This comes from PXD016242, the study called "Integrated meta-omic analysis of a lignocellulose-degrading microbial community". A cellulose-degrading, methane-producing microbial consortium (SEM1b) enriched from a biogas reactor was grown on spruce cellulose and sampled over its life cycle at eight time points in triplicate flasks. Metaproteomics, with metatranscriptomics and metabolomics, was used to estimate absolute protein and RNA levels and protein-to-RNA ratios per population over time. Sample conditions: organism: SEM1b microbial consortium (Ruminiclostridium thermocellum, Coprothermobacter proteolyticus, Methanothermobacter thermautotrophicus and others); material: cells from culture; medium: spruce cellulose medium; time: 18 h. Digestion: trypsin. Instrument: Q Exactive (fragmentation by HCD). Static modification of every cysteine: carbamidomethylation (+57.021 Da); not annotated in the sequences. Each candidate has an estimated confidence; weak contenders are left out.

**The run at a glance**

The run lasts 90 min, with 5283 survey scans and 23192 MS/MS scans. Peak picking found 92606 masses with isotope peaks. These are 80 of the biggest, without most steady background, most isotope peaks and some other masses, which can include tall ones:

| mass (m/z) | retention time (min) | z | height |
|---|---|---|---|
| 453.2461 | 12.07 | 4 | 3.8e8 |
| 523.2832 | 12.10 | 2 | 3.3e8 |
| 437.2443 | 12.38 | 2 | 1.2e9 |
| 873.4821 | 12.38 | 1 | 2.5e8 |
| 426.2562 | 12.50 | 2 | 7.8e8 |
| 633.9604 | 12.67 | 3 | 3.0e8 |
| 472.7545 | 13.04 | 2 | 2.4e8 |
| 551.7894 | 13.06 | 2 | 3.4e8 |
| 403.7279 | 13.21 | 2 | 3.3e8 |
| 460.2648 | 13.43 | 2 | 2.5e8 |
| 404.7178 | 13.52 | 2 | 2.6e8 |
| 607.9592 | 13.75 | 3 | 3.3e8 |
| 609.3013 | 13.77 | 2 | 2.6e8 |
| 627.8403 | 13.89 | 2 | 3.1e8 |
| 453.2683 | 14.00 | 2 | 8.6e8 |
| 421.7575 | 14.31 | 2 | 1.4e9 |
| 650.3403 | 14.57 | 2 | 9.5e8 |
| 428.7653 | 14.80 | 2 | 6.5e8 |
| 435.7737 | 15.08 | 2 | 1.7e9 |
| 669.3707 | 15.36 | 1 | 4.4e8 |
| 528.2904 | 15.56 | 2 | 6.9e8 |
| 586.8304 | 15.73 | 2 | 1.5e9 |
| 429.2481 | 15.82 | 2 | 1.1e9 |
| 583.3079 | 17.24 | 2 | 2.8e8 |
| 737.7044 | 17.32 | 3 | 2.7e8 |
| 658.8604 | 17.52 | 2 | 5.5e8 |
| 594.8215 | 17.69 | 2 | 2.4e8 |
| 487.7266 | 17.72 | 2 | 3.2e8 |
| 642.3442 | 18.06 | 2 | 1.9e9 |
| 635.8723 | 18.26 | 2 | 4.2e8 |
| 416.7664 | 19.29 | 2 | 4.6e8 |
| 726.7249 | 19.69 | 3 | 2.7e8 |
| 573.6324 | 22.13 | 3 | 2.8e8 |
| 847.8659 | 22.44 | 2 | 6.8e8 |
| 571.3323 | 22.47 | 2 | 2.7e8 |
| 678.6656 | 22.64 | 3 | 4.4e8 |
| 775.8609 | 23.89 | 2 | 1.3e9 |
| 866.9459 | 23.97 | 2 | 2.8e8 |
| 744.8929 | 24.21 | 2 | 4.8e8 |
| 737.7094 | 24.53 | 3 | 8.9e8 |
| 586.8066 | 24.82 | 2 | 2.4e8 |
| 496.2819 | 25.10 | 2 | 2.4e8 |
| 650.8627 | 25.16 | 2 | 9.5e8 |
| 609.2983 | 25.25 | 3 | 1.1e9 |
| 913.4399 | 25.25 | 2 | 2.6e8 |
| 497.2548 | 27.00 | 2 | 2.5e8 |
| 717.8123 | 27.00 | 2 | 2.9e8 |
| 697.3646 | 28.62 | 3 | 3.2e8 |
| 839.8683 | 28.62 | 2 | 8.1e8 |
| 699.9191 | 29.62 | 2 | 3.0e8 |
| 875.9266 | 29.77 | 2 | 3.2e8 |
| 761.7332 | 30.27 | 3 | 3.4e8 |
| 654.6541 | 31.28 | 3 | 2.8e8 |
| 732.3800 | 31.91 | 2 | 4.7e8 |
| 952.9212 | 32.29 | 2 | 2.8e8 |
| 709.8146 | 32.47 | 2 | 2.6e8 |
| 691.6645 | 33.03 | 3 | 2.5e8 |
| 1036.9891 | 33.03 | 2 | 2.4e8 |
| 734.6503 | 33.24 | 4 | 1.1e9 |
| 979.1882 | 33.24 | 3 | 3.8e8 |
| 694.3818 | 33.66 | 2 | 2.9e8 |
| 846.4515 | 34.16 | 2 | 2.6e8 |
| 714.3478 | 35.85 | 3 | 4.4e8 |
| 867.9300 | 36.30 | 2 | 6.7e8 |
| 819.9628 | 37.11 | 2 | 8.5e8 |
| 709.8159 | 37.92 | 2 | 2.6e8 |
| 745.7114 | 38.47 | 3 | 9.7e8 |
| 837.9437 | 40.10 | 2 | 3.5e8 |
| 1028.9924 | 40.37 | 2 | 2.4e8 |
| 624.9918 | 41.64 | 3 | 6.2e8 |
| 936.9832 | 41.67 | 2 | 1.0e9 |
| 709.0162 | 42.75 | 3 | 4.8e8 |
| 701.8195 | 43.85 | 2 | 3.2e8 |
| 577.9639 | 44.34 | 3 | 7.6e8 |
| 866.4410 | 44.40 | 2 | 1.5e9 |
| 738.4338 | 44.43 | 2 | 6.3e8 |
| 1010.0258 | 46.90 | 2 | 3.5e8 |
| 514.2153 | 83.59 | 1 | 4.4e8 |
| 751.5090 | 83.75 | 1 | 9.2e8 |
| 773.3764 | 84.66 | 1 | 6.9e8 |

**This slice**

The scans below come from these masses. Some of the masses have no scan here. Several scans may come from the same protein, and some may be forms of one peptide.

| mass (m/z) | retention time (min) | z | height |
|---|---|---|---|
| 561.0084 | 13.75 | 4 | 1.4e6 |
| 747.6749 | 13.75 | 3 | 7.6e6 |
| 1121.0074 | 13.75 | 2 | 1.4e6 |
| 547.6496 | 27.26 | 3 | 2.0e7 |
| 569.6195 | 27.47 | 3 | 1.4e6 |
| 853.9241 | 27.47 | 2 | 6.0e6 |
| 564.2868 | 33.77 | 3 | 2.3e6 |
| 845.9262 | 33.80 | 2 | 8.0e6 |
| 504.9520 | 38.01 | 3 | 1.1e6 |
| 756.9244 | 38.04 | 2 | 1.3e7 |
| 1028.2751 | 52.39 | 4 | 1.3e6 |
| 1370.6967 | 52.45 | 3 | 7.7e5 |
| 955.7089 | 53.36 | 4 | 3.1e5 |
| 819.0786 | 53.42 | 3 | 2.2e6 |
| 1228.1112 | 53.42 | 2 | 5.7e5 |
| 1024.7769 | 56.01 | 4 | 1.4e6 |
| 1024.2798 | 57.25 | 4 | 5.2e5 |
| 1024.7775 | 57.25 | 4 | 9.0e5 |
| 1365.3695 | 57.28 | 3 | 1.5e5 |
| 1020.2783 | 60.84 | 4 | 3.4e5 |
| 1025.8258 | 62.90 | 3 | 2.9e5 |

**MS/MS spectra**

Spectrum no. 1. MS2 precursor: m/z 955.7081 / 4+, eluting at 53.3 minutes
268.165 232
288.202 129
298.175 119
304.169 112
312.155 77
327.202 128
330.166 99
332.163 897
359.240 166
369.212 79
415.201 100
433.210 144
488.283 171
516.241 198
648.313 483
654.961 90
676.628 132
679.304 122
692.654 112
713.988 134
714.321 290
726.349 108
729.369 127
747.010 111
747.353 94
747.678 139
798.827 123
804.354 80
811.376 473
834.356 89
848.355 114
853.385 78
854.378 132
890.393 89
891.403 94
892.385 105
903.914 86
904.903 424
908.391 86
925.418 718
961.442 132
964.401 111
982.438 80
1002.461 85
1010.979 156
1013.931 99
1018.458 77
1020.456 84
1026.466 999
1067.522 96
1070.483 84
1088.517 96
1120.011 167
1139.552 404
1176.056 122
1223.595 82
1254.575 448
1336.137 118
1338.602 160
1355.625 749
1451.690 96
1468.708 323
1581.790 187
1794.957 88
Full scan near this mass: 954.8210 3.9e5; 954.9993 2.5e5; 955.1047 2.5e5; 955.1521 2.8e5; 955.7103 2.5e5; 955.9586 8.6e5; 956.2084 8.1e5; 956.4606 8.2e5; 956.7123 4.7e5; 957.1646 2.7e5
Peak assignments:
y2 +LR: 288.202
y3 +A: 359.240
y4 +E: 488.283
y5 +C: 648.313
y6 +Y: 811.376
y7 +N: 925.418
y8 +T: 1026.466
y9 +L: 1139.552
y10 +D: 1254.575
y11 +T: 1355.625
y12 +L: 1468.708
y13 +I: 1581.790
b3 +M[Oxidation]AL: 332.163
b4 +T: 433.210
b16++: 964.401
b17++ +V: 1013.931
b18++ +L: 1070.483
b18+++: 713.988
b19++ +V: 1120.011
b19+++: 747.010
y7-NH3: 908.391
y11-NH3: 1338.602
y12-NH3: 1451.690
y12-NH3++: 726.349
b3-CH4SO: 268.165
b4-CH4SO: 369.212
b4-H2O: 415.201
a3: 304.169
internal LTD-H2O: 312.155
internal LTD: 330.166
b18+++ 13C: 714.321
Best candidate: M[Oxidation]ALTTAEYFAFEHDM[Oxidation]HVLVILTDLTNYCEALR [0.99]
Protein: A-type ATP synthase subunit B (atpB, O27035, Methanothermobacter thermautotrophicus)

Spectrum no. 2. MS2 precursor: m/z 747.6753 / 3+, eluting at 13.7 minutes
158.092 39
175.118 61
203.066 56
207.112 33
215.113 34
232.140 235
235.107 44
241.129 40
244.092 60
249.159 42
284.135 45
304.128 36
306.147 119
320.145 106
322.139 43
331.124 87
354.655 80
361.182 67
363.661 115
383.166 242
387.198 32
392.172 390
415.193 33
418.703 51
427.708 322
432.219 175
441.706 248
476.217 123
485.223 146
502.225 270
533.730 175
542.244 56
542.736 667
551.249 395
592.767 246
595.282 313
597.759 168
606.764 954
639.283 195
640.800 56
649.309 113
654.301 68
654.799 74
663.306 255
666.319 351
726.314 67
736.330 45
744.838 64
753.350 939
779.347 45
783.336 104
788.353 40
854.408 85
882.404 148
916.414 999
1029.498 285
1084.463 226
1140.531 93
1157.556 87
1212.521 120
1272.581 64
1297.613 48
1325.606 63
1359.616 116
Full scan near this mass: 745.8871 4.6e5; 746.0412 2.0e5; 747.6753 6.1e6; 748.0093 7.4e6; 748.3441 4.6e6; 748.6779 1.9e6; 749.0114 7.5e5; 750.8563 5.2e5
Peak assignments:
y1 +R: 175.118
y2 +G: 232.140
y3 +E: 361.182
y4 +A: 432.219
y5 +Y: 595.282
y6 +A: 666.319
y7 +S: 753.350
y8 +Y: 916.414
y9 +L: 1029.498
y10 +Q: 1157.556
y11 +D: 1272.581
y12 +S: 1359.616
b3 +TRE: 387.198
b4 +D: 502.225
b5 +H: 639.283
b5++: 320.145
b6 +S: 726.314
b6++: 363.661
b7 +G: 783.336
b7++: 392.172
b8 +V: 882.404
b8++: 441.706
b9++ +S: 485.223
b10 +D: 1084.463
b10++: 542.736
b11 +Q: 1212.521
b11++: 606.764
b12 +L: 1325.606
b12++: 663.306
b13++ +Y: 744.838
b14++ +S: 788.353
y1-NH3: 158.092
y2-NH3: 215.113
y4-NH3: 415.193
y7-NH3: 736.330
y10-NH3: 1140.531
b2-NH3: 241.129
b6-H2O++: 354.655
b7-H2O++: 383.166
b9-H2O++: 476.217
b10-H2O++: 533.730
b11-H2O++: 597.759
b12-H2O++: 654.301
b12-NH3++: 654.799
b14-H2O++: 779.347
a8: 854.408
a12: 1297.613
internal SD: 203.066
internal AY-CO: 207.112
internal AY: 235.107
internal DQ: 244.092
internal YSA-H2O: 304.128
internal YSA: 322.139
internal SDQ: 331.124
Best candidate: TREDHSGVSDQLYSAYAEGR [0.99]
Protein: A-type ATP synthase subunit B (atpB, O27035, Methanothermobacter thermautotrophicus)

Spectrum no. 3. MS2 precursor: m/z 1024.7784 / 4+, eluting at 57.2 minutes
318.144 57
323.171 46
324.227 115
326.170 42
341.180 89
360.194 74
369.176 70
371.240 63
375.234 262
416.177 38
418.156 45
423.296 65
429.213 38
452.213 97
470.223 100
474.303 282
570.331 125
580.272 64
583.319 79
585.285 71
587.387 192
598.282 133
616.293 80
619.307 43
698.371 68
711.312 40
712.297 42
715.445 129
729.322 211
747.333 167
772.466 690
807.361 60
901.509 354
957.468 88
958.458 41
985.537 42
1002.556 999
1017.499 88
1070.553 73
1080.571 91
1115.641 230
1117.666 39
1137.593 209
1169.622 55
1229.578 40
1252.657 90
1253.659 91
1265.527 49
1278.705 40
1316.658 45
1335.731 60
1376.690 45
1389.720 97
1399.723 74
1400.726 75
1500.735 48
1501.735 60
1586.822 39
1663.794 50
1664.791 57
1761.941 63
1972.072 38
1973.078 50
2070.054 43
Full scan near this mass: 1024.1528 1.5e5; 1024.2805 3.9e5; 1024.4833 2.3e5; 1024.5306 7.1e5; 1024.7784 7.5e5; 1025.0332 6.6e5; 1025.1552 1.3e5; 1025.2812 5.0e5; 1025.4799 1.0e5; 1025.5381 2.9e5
Peak assignments:
y3 +LSR: 375.234
y4 +V: 474.303
y5 +I: 587.387
y6 +Q: 715.445
y7 +G: 772.466
y8 +E: 901.509
y9 +T: 1002.556
y10 +I: 1115.641
y11 +Y: 1278.705
y12 +G: 1335.731
y16: 1761.941
y18 +PI: 1972.072
y25++: 1389.720
b6: 616.293
b7 +M: 747.333
b9 +PI: 957.468
b10 +L: 1070.553
b11 +V: 1169.622
b12 +M[Oxidation]: 1316.658
y9-NH3: 985.537
b4-H2O: 369.176
b5-H2O: 470.223
b6-H2O: 598.282
b7-H2O: 729.322
b12-CH4SO: 1252.657
internal PIL: 324.227
internal IPD: 326.170
internal LVM[Oxidation]: 360.194
internal TEGQ: 416.177
internal PILV: 423.296
internal PILVM[Oxidation]: 570.331
b12-CH4SO 13C: 1253.659
y18 13C: 1973.078
Best candidate: EGSITQMPILVM[Oxidation]PQDDITHPIPDLTGYITEGQIVLSR with an M+2 precursor [0.99]
Protein: A-type ATP synthase subunit B (atpB, O27035, Methanothermobacter thermautotrophicus)

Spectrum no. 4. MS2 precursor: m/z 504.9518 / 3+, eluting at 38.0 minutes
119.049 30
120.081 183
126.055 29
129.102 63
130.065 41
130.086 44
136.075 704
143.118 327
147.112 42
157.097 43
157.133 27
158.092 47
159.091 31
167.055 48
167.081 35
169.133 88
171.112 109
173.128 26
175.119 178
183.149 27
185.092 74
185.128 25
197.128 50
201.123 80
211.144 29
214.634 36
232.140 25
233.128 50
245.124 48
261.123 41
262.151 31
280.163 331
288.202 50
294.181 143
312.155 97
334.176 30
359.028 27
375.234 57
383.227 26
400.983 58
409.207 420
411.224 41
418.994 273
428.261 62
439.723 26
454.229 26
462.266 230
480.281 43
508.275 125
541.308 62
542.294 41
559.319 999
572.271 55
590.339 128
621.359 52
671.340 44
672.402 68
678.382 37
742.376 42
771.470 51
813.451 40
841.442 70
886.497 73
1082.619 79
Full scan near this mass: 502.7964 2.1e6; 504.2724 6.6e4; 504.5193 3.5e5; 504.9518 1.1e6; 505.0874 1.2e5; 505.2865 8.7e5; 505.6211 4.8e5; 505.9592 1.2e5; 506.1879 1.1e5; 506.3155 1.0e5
Peak assignments:
y1 +R: 175.119
y2 +S: 262.151
y3 +L: 375.234
y4 +S: 462.266
y5 +P: 559.319
y5++: 280.163
y6 +L: 672.402
y7 +V: 771.470
y8 +D: 886.497
y10 +PV: 1082.619
y11++ +P: 590.339
b2 +GI: 171.112
b3 +Y: 334.176
b7: 742.376
b8 +V: 841.442
y1-NH3: 158.092
y2-NH3: 245.124
y5-H2O: 541.308
y5-NH3: 542.294
a2: 143.118
a8: 813.451
internal PS-CO: 157.097
internal PS-H2O: 167.081
internal PV-CO: 169.133
internal SL-CO: 173.128
internal LP-CO: 183.149
internal PS: 185.092
internal PV: 197.128
internal SL: 201.123
internal LP: 211.144
internal YP-CO: 233.128
internal YP: 261.123
internal PPV: 294.181
internal PVD: 312.155
internal PPVD: 409.207
internal PVDV: 411.224
internal PPVDV: 508.275
internal PPVDVL: 621.359
Y immonium: 136.075
Best candidate: GIYPPVDVLPSLSR [0.99]
Protein: A-type ATP synthase subunit B (atpB, O27035, Methanothermobacter thermautotrophicus)

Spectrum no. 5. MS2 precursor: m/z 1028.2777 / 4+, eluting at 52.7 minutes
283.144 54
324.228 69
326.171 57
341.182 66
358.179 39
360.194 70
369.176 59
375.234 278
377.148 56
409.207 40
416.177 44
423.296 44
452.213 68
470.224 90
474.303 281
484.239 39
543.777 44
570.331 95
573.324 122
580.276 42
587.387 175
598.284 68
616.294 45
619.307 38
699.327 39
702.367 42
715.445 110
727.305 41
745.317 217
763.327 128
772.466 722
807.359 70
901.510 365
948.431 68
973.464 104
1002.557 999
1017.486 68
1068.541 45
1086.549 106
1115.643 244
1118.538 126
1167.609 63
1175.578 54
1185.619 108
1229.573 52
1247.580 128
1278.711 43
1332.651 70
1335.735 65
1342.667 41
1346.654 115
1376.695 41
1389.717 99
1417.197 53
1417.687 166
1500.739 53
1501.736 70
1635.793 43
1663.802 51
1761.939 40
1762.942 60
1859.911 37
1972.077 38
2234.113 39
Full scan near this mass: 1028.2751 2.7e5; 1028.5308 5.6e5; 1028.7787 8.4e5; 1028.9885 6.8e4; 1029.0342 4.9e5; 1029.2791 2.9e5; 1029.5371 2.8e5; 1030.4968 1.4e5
Peak assignments:
y3 +LSR: 375.234
y4 +V: 474.303
y5 +I: 587.387
y6 +Q: 715.445
y7 +G: 772.466
y8 +E: 901.510
y9 +T: 1002.557
y10 +I: 1115.643
y11 +Y: 1278.711
y12 +G: 1335.735
y16: 1761.939
y18 +PI: 1972.077
y25++: 1389.717
b6: 616.294
b7 +M[Oxidation]: 763.327
b9 +PI: 973.464
b10 +L: 1086.549
b11 +V: 1185.619
b12 +M[Oxidation]: 1332.651
b20++: 1118.538
b4-H2O: 369.176
b5-H2O: 470.224
b6-H2O: 598.284
b7-CH4SO: 699.327
b7-H2O: 745.317
b10-H2O: 1068.541
b11-H2O: 1167.609
b34-NH3++: 1859.911
internal PIL: 324.228
internal IPD: 326.171
internal M[Oxidation]PI: 358.179
internal LVM[Oxidation]: 360.194
internal TQM[Oxidation]: 377.148
internal TEGQ: 416.177
internal PILV: 423.296
internal PDLTG: 484.239
internal PILVM[Oxidation]: 570.331
y16 13C: 1762.942
Best candidate: EGSITQM[Oxidation]PILVM[Oxidation]PQDDITHPIPDLTGYITEGQIVLSR [0.99]
Protein: A-type ATP synthase subunit B (atpB, O27035, Methanothermobacter thermautotrophicus)
Probably mixed in: FYSELAVEGLMDEPSLEK (2+, m/z 1028.99): y5 573.324, y6 702.367, y8 948.431, y11 1247.580, y12 1346.654, y13 1417.687

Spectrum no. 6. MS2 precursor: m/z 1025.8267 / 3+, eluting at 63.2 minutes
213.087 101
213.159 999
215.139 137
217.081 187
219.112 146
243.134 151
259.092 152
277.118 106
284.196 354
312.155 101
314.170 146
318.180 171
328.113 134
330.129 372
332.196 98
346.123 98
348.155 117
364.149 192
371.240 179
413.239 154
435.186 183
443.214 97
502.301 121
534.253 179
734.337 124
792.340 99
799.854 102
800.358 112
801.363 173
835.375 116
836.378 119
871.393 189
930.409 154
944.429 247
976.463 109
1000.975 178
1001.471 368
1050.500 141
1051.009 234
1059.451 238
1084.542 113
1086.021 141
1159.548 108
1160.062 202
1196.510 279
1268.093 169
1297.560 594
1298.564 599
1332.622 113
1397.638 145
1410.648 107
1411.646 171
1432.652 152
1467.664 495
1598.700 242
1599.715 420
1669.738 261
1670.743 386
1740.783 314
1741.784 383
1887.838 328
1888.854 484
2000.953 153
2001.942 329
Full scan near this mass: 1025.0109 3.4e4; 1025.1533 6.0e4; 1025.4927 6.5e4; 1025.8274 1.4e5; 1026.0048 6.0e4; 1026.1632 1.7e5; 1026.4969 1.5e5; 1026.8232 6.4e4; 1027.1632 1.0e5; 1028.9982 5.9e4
Peak assignments:
y6: 801.363
y7 +E: 930.409
y8 +E: 1059.451
y9 +H: 1196.510
y10 +T: 1297.560
y11 +I: 1410.648
y12 +G: 1467.664
y12++: 734.337
y13 +M: 1598.700
y13++: 799.854
y14 +A: 1669.738
y14++: 835.375
y15 +A: 1740.783
y16 +F: 1887.838
y16++: 944.429
y17 +I: 2000.953
y17++: 1000.975
y18++ +V: 1050.500
y19++ +A: 1086.021
y20++ +F: 1159.548
b2 +VL: 213.159
b3 +A: 284.196
b4 +E: 413.239
b9: 976.463
internal IT: 215.139
internal ES: 217.081
internal FA: 219.112
internal EE: 259.092
internal EF: 277.118
internal LAE: 314.170
internal FAV: 318.180
internal EES-H2O: 328.113
internal AEE: 330.129
internal IFA: 332.196
internal EES: 346.123
internal EFA: 348.155
internal SEF: 364.149
internal SEFA: 435.186
internal LAEE: 443.214
y13++ 13C: 800.358
y17++ 13C: 1001.471
y18++ 13C: 1051.009
y10 13C: 1298.564
y11 13C: 1411.646
y13 13C: 1599.715
y14 13C: 1670.743
y15 13C: 1741.784
y16 13C: 1888.854
y17 13C: 2001.942
Best candidate: VLAEESEFAVIFAAMGITHEEANYFMR [0.99]
Protein: A-type ATP synthase subunit B (atpB, O27035, Methanothermobacter thermautotrophicus)

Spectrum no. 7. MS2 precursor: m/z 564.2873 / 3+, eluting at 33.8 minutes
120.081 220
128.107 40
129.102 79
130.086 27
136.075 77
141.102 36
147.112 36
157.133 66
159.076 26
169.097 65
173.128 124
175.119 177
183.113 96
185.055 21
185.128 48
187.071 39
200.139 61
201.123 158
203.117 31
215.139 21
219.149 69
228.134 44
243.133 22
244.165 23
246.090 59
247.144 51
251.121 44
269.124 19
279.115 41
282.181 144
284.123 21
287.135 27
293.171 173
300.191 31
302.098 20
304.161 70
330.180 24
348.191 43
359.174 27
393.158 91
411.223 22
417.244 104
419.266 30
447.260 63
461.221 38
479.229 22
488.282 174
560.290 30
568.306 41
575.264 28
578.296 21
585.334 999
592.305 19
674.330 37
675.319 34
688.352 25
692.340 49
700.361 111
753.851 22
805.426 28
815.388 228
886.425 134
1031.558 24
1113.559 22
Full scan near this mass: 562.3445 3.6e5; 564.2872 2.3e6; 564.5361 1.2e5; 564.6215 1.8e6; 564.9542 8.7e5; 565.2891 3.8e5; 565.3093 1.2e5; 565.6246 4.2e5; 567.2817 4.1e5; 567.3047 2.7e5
Peak assignments:
y1 +R: 175.119
y2 +E: 304.161
y3 +I: 417.244
y4 +A: 488.282
y5 +P: 585.334
y5++: 293.171
y6 +D: 700.361
y7 +D: 815.388
y8 +A: 886.425
y10 +NL: 1113.559
b2 +VT: 201.123
b3 +V: 300.191
b4 +F: 447.260
b5 +M: 578.296
b6 +N: 692.340
b7 +L: 805.426
y2-NH3: 287.135
y5-NH3: 568.306
b2-H2O: 183.113
b3-H2O: 282.181
b5-H2O: 560.290
b6-H2O: 674.330
b6-NH3: 675.319
a2: 173.128
a4: 419.266
internal PA-CO: 141.102
internal LA-CO: 157.133
internal AD-CO: 159.076
internal PA: 169.097
internal LA: 185.128
internal AD: 187.071
internal NL-CO: 200.139
internal IE-CO: 215.139
internal VF-CO: 219.149
internal NL: 228.134
internal IE: 243.133
internal MN: 246.090
internal VF: 247.144
internal FM-CO: 251.121
internal FM: 279.115
internal DPA: 284.123
internal ADD: 302.098
internal TVF-H2O: 330.180
internal TVF: 348.191
internal MNL: 359.174
internal FMN: 393.158
internal PAIE: 411.223
internal TVFM: 479.229
F immonium: 120.081
Best candidate: VTVFMNLADDPAIER [0.99]
Protein: A-type ATP synthase subunit B (atpB, O27035, Methanothermobacter thermautotrophicus)

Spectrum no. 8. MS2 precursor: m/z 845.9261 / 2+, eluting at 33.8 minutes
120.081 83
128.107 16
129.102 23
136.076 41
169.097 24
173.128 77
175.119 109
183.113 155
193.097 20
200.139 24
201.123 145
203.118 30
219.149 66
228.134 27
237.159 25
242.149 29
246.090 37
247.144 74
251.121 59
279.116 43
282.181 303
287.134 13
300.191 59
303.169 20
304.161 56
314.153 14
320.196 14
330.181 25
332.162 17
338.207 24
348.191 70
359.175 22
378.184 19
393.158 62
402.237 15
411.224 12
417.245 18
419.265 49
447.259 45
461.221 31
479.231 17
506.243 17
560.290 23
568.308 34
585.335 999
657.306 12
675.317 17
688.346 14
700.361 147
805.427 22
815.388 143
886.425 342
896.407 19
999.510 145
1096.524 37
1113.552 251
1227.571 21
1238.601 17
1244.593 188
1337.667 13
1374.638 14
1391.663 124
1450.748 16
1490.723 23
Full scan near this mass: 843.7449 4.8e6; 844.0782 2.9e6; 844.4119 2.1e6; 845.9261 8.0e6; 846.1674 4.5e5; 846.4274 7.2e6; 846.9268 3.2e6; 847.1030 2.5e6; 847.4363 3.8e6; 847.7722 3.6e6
Same neutral mass as scan 7, in a different charge state and at about the same time. Recurring here: scan 7's y1, y2, y3, y5, y6, y7, y8 and y10.
Peak assignments:
y1 +R: 175.119
y2 +E: 304.161
y3 +I: 417.245
y5 +PA: 585.335
y6 +D: 700.361
y7 +D: 815.388
y8 +A: 886.425
y9 +L: 999.510
y10 +N: 1113.552
y11 +M: 1244.593
y12 +F: 1391.663
y13 +V: 1490.723
b2 +VT: 201.123
b3 +V: 300.191
b4 +F: 447.259
b7 +MNL: 805.427
y2-NH3: 287.134
y5-NH3: 568.308
y10-NH3: 1096.524
y11-NH3: 1227.571
y12-NH3: 1374.638
b2-H2O: 183.113
b3-H2O: 282.181
b5-H2O: 560.290
b6-NH3: 675.317
a2: 173.128
a4: 419.265
internal PA: 169.097
internal NL-CO: 200.139
internal VF-CO: 219.149
internal NL: 228.134
internal MN: 246.090
internal VF: 247.144
internal FM-CO: 251.121
internal FM: 279.116
internal TVF-H2O: 330.181
internal TVF: 348.191
internal MNL: 359.175
internal VFM: 378.184
internal FMN: 393.158
internal PAIE: 411.224
internal TVFM: 479.231
internal FMNL: 506.243
F immonium: 120.081
Best candidate: VTVFMNLADDPAIER [0.99]
Protein: A-type ATP synthase subunit B (atpB, O27035, Methanothermobacter thermautotrophicus)

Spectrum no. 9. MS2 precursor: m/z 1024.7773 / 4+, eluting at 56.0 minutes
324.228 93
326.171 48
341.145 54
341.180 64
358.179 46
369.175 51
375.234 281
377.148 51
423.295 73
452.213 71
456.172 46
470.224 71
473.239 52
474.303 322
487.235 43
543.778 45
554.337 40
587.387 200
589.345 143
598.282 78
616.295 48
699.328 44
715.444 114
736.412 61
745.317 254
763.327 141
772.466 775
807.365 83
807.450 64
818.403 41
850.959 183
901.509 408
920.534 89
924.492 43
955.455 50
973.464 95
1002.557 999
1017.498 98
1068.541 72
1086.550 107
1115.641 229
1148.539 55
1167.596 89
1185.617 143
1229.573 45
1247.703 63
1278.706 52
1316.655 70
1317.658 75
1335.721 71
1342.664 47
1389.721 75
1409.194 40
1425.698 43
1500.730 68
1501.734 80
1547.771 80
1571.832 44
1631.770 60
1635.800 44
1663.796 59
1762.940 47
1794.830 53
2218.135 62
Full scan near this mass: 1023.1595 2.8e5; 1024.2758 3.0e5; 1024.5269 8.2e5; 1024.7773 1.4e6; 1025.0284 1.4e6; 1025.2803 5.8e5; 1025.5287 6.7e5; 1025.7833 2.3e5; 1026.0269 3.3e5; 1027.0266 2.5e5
Peak assignments:
y3 +LSR: 375.234
y4 +V: 474.303
y5 +I: 587.387
y6 +Q: 715.444
y7 +G: 772.466
y8 +E: 901.509
y9 +T: 1002.557
y10 +I: 1115.641
y11 +Y: 1278.706
y12 +G: 1335.721
y25++: 1389.721
b6: 616.295
b7 +M[Oxidation]: 763.327
b9 +PI: 973.464
b10 +L: 1086.550
b11 +V: 1185.617
b12 +M: 1316.655
b4-H2O: 369.175
b5-H2O: 470.224
b6-H2O: 598.282
b7-CH4SO: 699.328
b7-H2O: 745.317
b9-H2O: 955.455
b10-H2O: 1068.541
b11-H2O: 1167.596
internal PIL: 324.228
internal IPD: 326.171
internal PQD: 341.145
internal M[Oxidation]PI: 358.179
internal TQM[Oxidation]: 377.148
internal PILV: 423.295
internal PQDD: 456.172
internal PILVM: 554.337
b12 13C: 1317.658
Best candidate: EGSITQM[Oxidation]PILVMPQDDITHPIPDLTGYITEGQIVLSR with an M+2 precursor [0.90]
Protein: A-type ATP synthase subunit B (atpB, O27035, Methanothermobacter thermautotrophicus)

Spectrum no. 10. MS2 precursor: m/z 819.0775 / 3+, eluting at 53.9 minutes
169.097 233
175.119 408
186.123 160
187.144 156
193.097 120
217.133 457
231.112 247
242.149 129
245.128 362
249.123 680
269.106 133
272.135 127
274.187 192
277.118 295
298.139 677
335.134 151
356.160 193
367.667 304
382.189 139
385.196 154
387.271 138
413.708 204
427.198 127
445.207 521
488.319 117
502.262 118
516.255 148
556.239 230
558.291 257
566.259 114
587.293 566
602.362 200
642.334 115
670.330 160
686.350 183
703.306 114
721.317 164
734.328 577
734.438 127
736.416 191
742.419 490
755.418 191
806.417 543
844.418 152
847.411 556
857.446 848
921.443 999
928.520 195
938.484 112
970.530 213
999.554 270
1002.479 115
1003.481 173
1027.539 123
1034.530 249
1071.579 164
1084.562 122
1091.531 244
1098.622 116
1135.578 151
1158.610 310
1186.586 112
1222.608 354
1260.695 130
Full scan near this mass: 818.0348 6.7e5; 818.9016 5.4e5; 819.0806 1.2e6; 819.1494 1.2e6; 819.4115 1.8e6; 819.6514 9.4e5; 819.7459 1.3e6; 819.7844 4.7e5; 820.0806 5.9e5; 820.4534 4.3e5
Peak assignments:
y1 +R: 175.119
y2 +V: 274.187
y3 +L: 387.271
y4 +T: 488.319
y5 +N: 602.362
y7 +GM[Oxidation]: 806.417
y8 +D: 921.443
y9 +I: 1034.530
y10 +T: 1135.578
y11 +S: 1222.608
b2 +EF: 277.118
b4 +PA: 445.207
b6 +EF: 721.317
y7-CH4SO: 742.419
y8-CH4SO: 857.446
y9-CH4SO: 970.530
y10-CH4SO: 1071.579
y11-CH4SO: 1158.610
b3-H2O: 356.160
b4-H2O: 427.198
b5-H2O: 556.239
b6-H2O: 703.306
a2: 249.123
internal PAE: 298.139
internal PAEFI: 558.291
internal PAEFIQ: 686.350
Best candidate: EFPAEFIQTGISTIDGM[Oxidation]NTLVR [0.99]
Protein: A-type ATP synthase subunit B (atpB, O27035, Methanothermobacter thermautotrophicus)
Probably mixed in: MHLLGLAYQGLNANNLLFDLVK (3+, m/z 819.78): b2 269.106, b3 382.189, y6 734.438, b7 736.416, b9 1027.539, b10 1084.562, y11 1260.695

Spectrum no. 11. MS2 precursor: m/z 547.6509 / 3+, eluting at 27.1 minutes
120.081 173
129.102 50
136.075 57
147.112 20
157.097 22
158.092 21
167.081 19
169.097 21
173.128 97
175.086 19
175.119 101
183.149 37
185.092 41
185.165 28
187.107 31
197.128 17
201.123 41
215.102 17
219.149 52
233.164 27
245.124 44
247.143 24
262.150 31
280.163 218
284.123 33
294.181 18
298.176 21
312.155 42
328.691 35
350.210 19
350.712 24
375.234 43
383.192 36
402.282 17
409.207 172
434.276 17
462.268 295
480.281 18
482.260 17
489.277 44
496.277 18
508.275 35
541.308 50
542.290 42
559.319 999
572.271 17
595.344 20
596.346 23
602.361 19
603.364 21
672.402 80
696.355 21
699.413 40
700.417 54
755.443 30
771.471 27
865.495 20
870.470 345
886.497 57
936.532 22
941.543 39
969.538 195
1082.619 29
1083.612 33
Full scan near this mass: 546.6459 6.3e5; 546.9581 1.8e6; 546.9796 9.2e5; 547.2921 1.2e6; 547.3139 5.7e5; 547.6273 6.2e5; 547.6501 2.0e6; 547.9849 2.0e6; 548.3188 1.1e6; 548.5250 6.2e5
Relative to scan 4, the neutral mass is about 128.10 Da heavier. Shared peaks include that scan's y1, y2, y3, y6, y7 and y8. Shifted by that mass: scan 4's b3 to 462.268 (b4 here), b7 to 870.470 (b8 here), b8 to 969.538 (b9 here).
Peak assignments:
y1 +R: 175.119
y2 +S: 262.150
y3 +L: 375.234
y6 +LPS: 672.402
y7 +V: 771.471
y8 +D: 886.497
b4: 462.268
b5 +P: 559.319
b5++: 280.163
b6++ +P: 328.691
b7 +V: 755.443
b8 +D: 870.470
b9 +V: 969.538
b10 +L: 1082.619
y1-NH3: 158.092
y2-NH3: 245.124
b2-NH3: 169.097
b5-H2O: 541.308
b5-NH3: 542.290
a4: 434.276
a9: 941.543
internal PS-CO: 157.097
internal PS-H2O: 167.081
internal SL-CO: 173.128
internal PS: 185.092
internal VD-CO: 187.107
internal SL: 201.123
internal VD: 215.102
internal PPV: 294.181
internal LPS: 298.176
internal PVD: 312.155
internal PPVD: 409.207
internal PPVDV: 508.275
Y immonium: 136.075
Best candidate: KGIYPPVDVLPSLSR [0.99]
Protein: A-type ATP synthase subunit B (atpB, O27035, Methanothermobacter thermautotrophicus)
Probably mixed in: VPADVIVSGTPINISR (3+, m/z 546.65): b2 197.128, b4 383.192, b5 482.260, y4 489.277, b6 595.344, y5 602.361, y6 699.413

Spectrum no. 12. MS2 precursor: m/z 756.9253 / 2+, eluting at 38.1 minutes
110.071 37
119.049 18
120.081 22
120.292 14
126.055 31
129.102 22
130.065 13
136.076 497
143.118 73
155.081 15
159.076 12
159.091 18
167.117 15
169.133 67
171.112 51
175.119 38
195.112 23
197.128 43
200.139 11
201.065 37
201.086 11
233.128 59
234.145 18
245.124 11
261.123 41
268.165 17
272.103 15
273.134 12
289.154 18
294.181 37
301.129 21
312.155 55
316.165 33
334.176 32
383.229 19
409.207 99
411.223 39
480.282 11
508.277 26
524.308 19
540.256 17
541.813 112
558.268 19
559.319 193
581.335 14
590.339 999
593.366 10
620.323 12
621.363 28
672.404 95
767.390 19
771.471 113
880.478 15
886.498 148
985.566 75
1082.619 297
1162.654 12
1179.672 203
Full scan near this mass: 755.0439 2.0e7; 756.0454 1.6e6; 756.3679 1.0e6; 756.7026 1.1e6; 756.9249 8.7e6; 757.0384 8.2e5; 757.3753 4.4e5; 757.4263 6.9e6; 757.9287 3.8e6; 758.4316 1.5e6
The same neutral mass as scan 4, at another charge and at about the same time. Shared peaks include that scan's b3, y1, y5, y6, y7, y8, y10 and y11++.
Peak assignments:
y1 +R: 175.119
y5: 559.319
y6 +L: 672.404
y7 +V: 771.471
y8 +D: 886.498
y9 +V: 985.566
y10 +P: 1082.619
y10++: 541.813
y11 +P: 1179.672
y11++: 590.339
b2 +GI: 171.112
b3 +Y: 334.176
y2-NH3: 245.124
y11-NH3: 1162.654
y11-H2O++: 581.335
b3-H2O: 316.165
a2: 143.118
internal PP-CO: 167.117
internal PV-CO: 169.133
internal PP: 195.112
internal PV: 197.128
internal YP-CO: 233.128
internal YP: 261.123
internal PPV: 294.181
internal PVD: 312.155
internal PPVD: 409.207
internal PVDV: 411.223
internal PPVDV: 508.277
internal PVDVL: 524.308
internal PPVDVL: 621.363
Y immonium: 136.076
Best candidate: GIYPPVDVLPSLSR [0.99]
Protein: A-type ATP synthase subunit B (atpB, O27035, Methanothermobacter thermautotrophicus)

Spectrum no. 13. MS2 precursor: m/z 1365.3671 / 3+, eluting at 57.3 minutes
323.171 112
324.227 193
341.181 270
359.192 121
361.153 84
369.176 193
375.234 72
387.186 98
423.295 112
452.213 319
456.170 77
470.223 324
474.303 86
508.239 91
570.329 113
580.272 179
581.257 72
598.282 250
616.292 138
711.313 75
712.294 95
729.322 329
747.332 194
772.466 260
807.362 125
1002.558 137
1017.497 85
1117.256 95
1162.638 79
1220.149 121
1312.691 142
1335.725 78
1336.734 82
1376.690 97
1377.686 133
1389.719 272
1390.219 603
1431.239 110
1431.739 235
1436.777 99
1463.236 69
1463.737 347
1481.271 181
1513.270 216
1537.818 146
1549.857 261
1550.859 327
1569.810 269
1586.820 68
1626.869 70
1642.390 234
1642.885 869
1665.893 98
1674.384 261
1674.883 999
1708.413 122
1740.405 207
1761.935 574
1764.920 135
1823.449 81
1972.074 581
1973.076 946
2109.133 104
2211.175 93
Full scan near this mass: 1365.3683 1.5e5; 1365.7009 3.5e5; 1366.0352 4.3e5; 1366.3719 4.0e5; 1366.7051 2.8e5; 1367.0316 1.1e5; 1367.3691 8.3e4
Against scan 5, the neutral mass is about 16.00 Da lighter. Shared peaks include that scan's y3, y4, y7, y9, y12, y16, y18 and y25++. Shifted by that mass: that scan's b7 to 747.332.
Peak assignments:
y3 +LSR: 375.234
y4 +V: 474.303
y7 +GQI: 772.466
y9 +TE: 1002.558
y12 +GYI: 1335.725
y13 +T: 1436.777
y14 +L: 1549.857
y16 +PD: 1761.935
y18 +PI: 1972.074
y19 +H: 2109.133
y25++: 1389.719
y26++ +M[Oxidation]: 1463.236
y30++: 1674.384
b4: 387.186
b6 +TQ: 616.292
b7 +M: 747.332
y26-CH4SO++: 1431.239
y30-CH4SO++: 1642.390
b4-H2O: 369.176
b5-H2O: 470.223
b6-H2O: 598.282
b7-H2O: 729.322
a4: 359.192
internal PIL: 324.227
internal TQM: 361.153
internal PILV: 423.295
internal PQDD: 456.170
internal PILVM[Oxidation]: 570.329
y12 13C: 1336.734
y25++ 13C: 1390.219
y26-CH4SO++ 13C: 1431.739
y14 13C: 1550.859
y30-CH4SO++ 13C: 1642.885
y30++ 13C: 1674.883
y18 13C: 1973.076
Best candidate: EGSITQMPILVM[Oxidation]PQDDITHPIPDLTGYITEGQIVLSR [0.90]
Protein: A-type ATP synthase subunit B (atpB, O27035, Methanothermobacter thermautotrophicus)

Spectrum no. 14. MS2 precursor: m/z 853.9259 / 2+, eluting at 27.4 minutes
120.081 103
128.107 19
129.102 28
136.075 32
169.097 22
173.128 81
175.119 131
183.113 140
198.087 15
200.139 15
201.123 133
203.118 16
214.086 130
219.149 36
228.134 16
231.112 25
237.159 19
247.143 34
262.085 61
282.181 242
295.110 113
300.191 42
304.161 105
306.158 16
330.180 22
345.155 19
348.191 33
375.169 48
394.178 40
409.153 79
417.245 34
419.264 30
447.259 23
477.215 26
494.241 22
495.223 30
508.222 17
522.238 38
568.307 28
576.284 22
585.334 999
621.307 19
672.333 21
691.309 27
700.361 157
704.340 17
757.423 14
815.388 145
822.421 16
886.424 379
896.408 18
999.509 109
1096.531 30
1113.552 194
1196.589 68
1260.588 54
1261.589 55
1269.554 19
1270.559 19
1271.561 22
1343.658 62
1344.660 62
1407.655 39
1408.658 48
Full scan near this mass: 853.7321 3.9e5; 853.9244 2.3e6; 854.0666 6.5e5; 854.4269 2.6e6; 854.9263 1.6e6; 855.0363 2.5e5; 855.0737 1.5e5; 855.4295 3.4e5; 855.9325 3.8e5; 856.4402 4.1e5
Against scan 7, the neutral mass is about 16.00 Da heavier. The peaks in common include that scan's y1, y2, y3, y5, y6, y7, y8 and y10.
Peak assignments:
y1 +R: 175.119
y2 +E: 304.161
y3 +I: 417.245
y5 +PA: 585.334
y6 +D: 700.361
y7 +D: 815.388
y8 +A: 886.424
y9 +L: 999.509
y10 +N: 1113.552
y11 +M[Oxidation]: 1260.588
y12 +F: 1407.655
b2 +VT: 201.123
b3 +V: 300.191
b4 +F: 447.259
y5-NH3: 568.307
y10-NH3: 1096.531
y11-CH4SO: 1196.589
y12-CH4SO: 1343.658
b2-H2O: 183.113
b3-H2O: 282.181
b5-H2O: 576.284
b6-NH3: 691.309
b7-CH4SO: 757.423
a2: 173.128
a4: 419.264
internal PA: 169.097
internal NL-CO: 200.139
internal VF-CO: 219.149
internal NL: 228.134
internal VF: 247.143
internal M[Oxidation]N: 262.085
internal FM[Oxidation]: 295.110
internal TVF-H2O: 330.180
internal TVF: 348.191
internal M[Oxidation]NL: 375.169
internal VFM[Oxidation]: 394.178
internal FM[Oxidation]N: 409.153
internal TVFM[Oxidation]: 495.223
internal VFM[Oxidation]N: 508.222
internal FM[Oxidation]NL: 522.238
F immonium: 120.081
y11 13C: 1261.589
y12-CH4SO 13C: 1344.660
y12 13C: 1408.658
Best candidate: VTVFM[Oxidation]NLADDPAIER [0.99]
Protein: A-type ATP synthase subunit B (atpB, O27035, Methanothermobacter thermautotrophicus)

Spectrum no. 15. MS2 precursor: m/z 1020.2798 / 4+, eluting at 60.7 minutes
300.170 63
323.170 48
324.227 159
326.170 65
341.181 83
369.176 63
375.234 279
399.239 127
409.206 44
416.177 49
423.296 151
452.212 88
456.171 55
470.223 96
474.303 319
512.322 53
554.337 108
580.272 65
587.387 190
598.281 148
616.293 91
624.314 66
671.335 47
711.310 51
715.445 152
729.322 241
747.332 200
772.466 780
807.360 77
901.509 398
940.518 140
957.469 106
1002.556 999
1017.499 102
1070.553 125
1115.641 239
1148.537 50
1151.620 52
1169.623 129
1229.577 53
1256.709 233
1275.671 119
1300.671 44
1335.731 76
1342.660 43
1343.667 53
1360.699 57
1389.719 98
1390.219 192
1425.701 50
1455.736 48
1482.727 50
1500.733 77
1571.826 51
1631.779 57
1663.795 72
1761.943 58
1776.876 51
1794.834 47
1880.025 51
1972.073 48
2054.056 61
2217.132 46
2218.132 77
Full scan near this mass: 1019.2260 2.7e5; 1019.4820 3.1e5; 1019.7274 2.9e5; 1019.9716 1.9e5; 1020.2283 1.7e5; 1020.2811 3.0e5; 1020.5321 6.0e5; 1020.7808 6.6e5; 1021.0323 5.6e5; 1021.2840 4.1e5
Relative to scan 13, the neutral mass is about 15.99 Da lighter. Shared peaks include scan 13's y3, y4, y7, y9, y12, y16, y18 and y25++.
Peak assignments:
y3 +LSR: 375.234
y4 +V: 474.303
y5 +I: 587.387
y6 +Q: 715.445
y7 +G: 772.466
y8 +E: 901.509
y9 +T: 1002.556
y10 +I: 1115.641
y12 +GY: 1335.731
y16: 1761.943
y18 +PI: 1972.073
y25++: 1389.719
b6: 616.293
b7 +M: 747.332
b9 +PI: 957.469
b10 +L: 1070.553
b11 +V: 1169.623
b12 +M: 1300.671
b4-H2O: 369.176
b5-H2O: 470.223
b6-H2O: 598.281
b7-H2O: 729.322
b11-H2O: 1151.620
internal PIL: 324.227
internal IPD: 326.170
internal TEGQ: 416.177
internal PILV: 423.296
internal PQDD: 456.171
internal PILVM: 554.337
y25++ 13C: 1390.219
Best candidate: EGSITQMPILVMPQDDITHPIPDLTGYITEGQIVLSR [0.90]
Protein: A-type ATP synthase subunit B (atpB, O27035, Methanothermobacter thermautotrophicus)

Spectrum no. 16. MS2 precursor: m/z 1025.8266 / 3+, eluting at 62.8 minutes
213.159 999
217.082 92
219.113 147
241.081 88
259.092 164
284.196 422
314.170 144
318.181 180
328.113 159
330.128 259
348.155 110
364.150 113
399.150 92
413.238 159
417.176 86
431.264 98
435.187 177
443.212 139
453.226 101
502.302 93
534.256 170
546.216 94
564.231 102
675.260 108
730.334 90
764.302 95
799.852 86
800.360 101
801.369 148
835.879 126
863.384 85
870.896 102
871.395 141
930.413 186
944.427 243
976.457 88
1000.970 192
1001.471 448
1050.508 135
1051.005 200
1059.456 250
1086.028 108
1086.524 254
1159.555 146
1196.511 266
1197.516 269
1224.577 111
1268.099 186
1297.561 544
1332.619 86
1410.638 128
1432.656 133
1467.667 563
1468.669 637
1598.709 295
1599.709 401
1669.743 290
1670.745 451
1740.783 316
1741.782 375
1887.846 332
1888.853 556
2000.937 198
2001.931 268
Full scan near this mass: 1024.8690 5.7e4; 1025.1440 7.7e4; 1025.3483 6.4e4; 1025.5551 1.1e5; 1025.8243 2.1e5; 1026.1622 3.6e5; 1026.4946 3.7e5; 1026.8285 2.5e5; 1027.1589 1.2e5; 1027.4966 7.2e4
The same precursor as scan 6 and at about the same time. Recurring here: scan 6's y15, y16, y16++, y17, y17++, y18++, y19++ and y20++.
Peak assignments:
y3 +FMR: 453.226
y5 +NY: 730.334
y6 +A: 801.369
y7 +E: 930.413
y8 +E: 1059.456
y9 +H: 1196.511
y10 +T: 1297.561
y11 +I: 1410.638
y12 +G: 1467.667
y13 +M: 1598.709
y13++: 799.852
y14 +A: 1669.743
y15 +A: 1740.783
y15++: 870.896
y16 +F: 1887.846
y16++: 944.427
y17 +I: 2000.937
y17++: 1000.970
y18++ +V: 1050.508
y19++ +A: 1086.028
y20++ +F: 1159.555
b2 +VL: 213.159
b3 +A: 284.196
b4 +E: 413.238
b9: 976.457
internal ES: 217.082
internal FA: 219.113
internal EE-H2O: 241.081
internal EE: 259.092
internal LAE: 314.170
internal FAV: 318.181
internal AEE: 330.128
internal EFA: 348.155
internal SEF: 364.150
internal FAVI: 431.264
internal SEFA: 435.187
internal LAEE: 443.212
y13++ 13C: 800.360
y15++ 13C: 871.395
y17++ 13C: 1001.471
y18++ 13C: 1051.005
y19++ 13C: 1086.524
y9 13C: 1197.516
y12 13C: 1468.669
y13 13C: 1599.709
y14 13C: 1670.745
y15 13C: 1741.782
y16 13C: 1888.853
y17 13C: 2001.931
Best candidate: VLAEESEFAVIFAAMGITHEEANYFMR [0.99]
Protein: A-type ATP synthase subunit B (atpB, O27035, Methanothermobacter thermautotrophicus)

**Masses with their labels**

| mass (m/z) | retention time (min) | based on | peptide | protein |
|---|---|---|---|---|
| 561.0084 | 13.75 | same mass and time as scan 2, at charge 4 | TREDHSGVSDQLYSAYAEGR | atpB |
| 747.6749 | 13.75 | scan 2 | TREDHSGVSDQLYSAYAEGR | atpB |
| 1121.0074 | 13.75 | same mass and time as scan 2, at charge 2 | TREDHSGVSDQLYSAYAEGR | atpB |
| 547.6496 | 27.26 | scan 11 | KGIYPPVDVLPSLSR | atpB |
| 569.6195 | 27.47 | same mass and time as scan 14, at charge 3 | VTVFM[Oxidation]NLADDPAIER | atpB |
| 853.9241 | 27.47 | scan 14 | VTVFM[Oxidation]NLADDPAIER | atpB |
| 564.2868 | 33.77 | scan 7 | VTVFMNLADDPAIER | atpB |
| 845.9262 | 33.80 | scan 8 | VTVFMNLADDPAIER | atpB |
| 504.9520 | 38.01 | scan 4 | GIYPPVDVLPSLSR | atpB |
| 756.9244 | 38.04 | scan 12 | GIYPPVDVLPSLSR | atpB |
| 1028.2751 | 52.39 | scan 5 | EGSITQM[Oxidation]PILVM[Oxidation]PQDDITHPIPDLTGYITEGQIVLSR | atpB |
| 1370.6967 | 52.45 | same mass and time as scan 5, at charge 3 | EGSITQM[Oxidation]PILVM[Oxidation]PQDDITHPIPDLTGYITEGQIVLSR | atpB |
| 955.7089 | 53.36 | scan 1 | M[Oxidation]ALTTAEYFAFEHDM[Oxidation]HVLVILTDLTNYCEALR | atpB |
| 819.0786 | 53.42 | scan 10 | EFPAEFIQTGISTIDGM[Oxidation]NTLVR | atpB |
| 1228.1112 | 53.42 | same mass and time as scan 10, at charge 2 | EFPAEFIQTGISTIDGM[Oxidation]NTLVR | atpB |
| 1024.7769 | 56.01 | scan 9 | EGSITQM[Oxidation]PILVMPQDDITHPIPDLTGYITEGQIVLSR with an M+2 precursor | atpB |
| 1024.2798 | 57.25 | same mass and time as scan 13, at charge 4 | EGSITQMPILVM[Oxidation]PQDDITHPIPDLTGYITEGQIVLSR | atpB |
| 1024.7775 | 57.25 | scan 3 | EGSITQMPILVM[Oxidation]PQDDITHPIPDLTGYITEGQIVLSR with an M+2 precursor | atpB |
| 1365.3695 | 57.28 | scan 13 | EGSITQMPILVM[Oxidation]PQDDITHPIPDLTGYITEGQIVLSR | atpB |
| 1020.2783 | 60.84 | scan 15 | EGSITQMPILVMPQDDITHPIPDLTGYITEGQIVLSR | atpB |
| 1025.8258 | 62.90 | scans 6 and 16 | VLAEESEFAVIFAAMGITHEEANYFMR | atpB |

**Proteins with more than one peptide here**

- Scans 1, 2, 3, 4, 5, 6, 7, 8, 9, 10, 11, 12, 13, 14, 15 and 16: 8 peptides of A-type ATP synthase subunit B (atpB, O27035, Methanothermobacter thermautotrophicus). These scans cover residues 127-148, 175-201, 212-226, 232-263, 300-336, 341-355 and 366-385 of its 463 residues.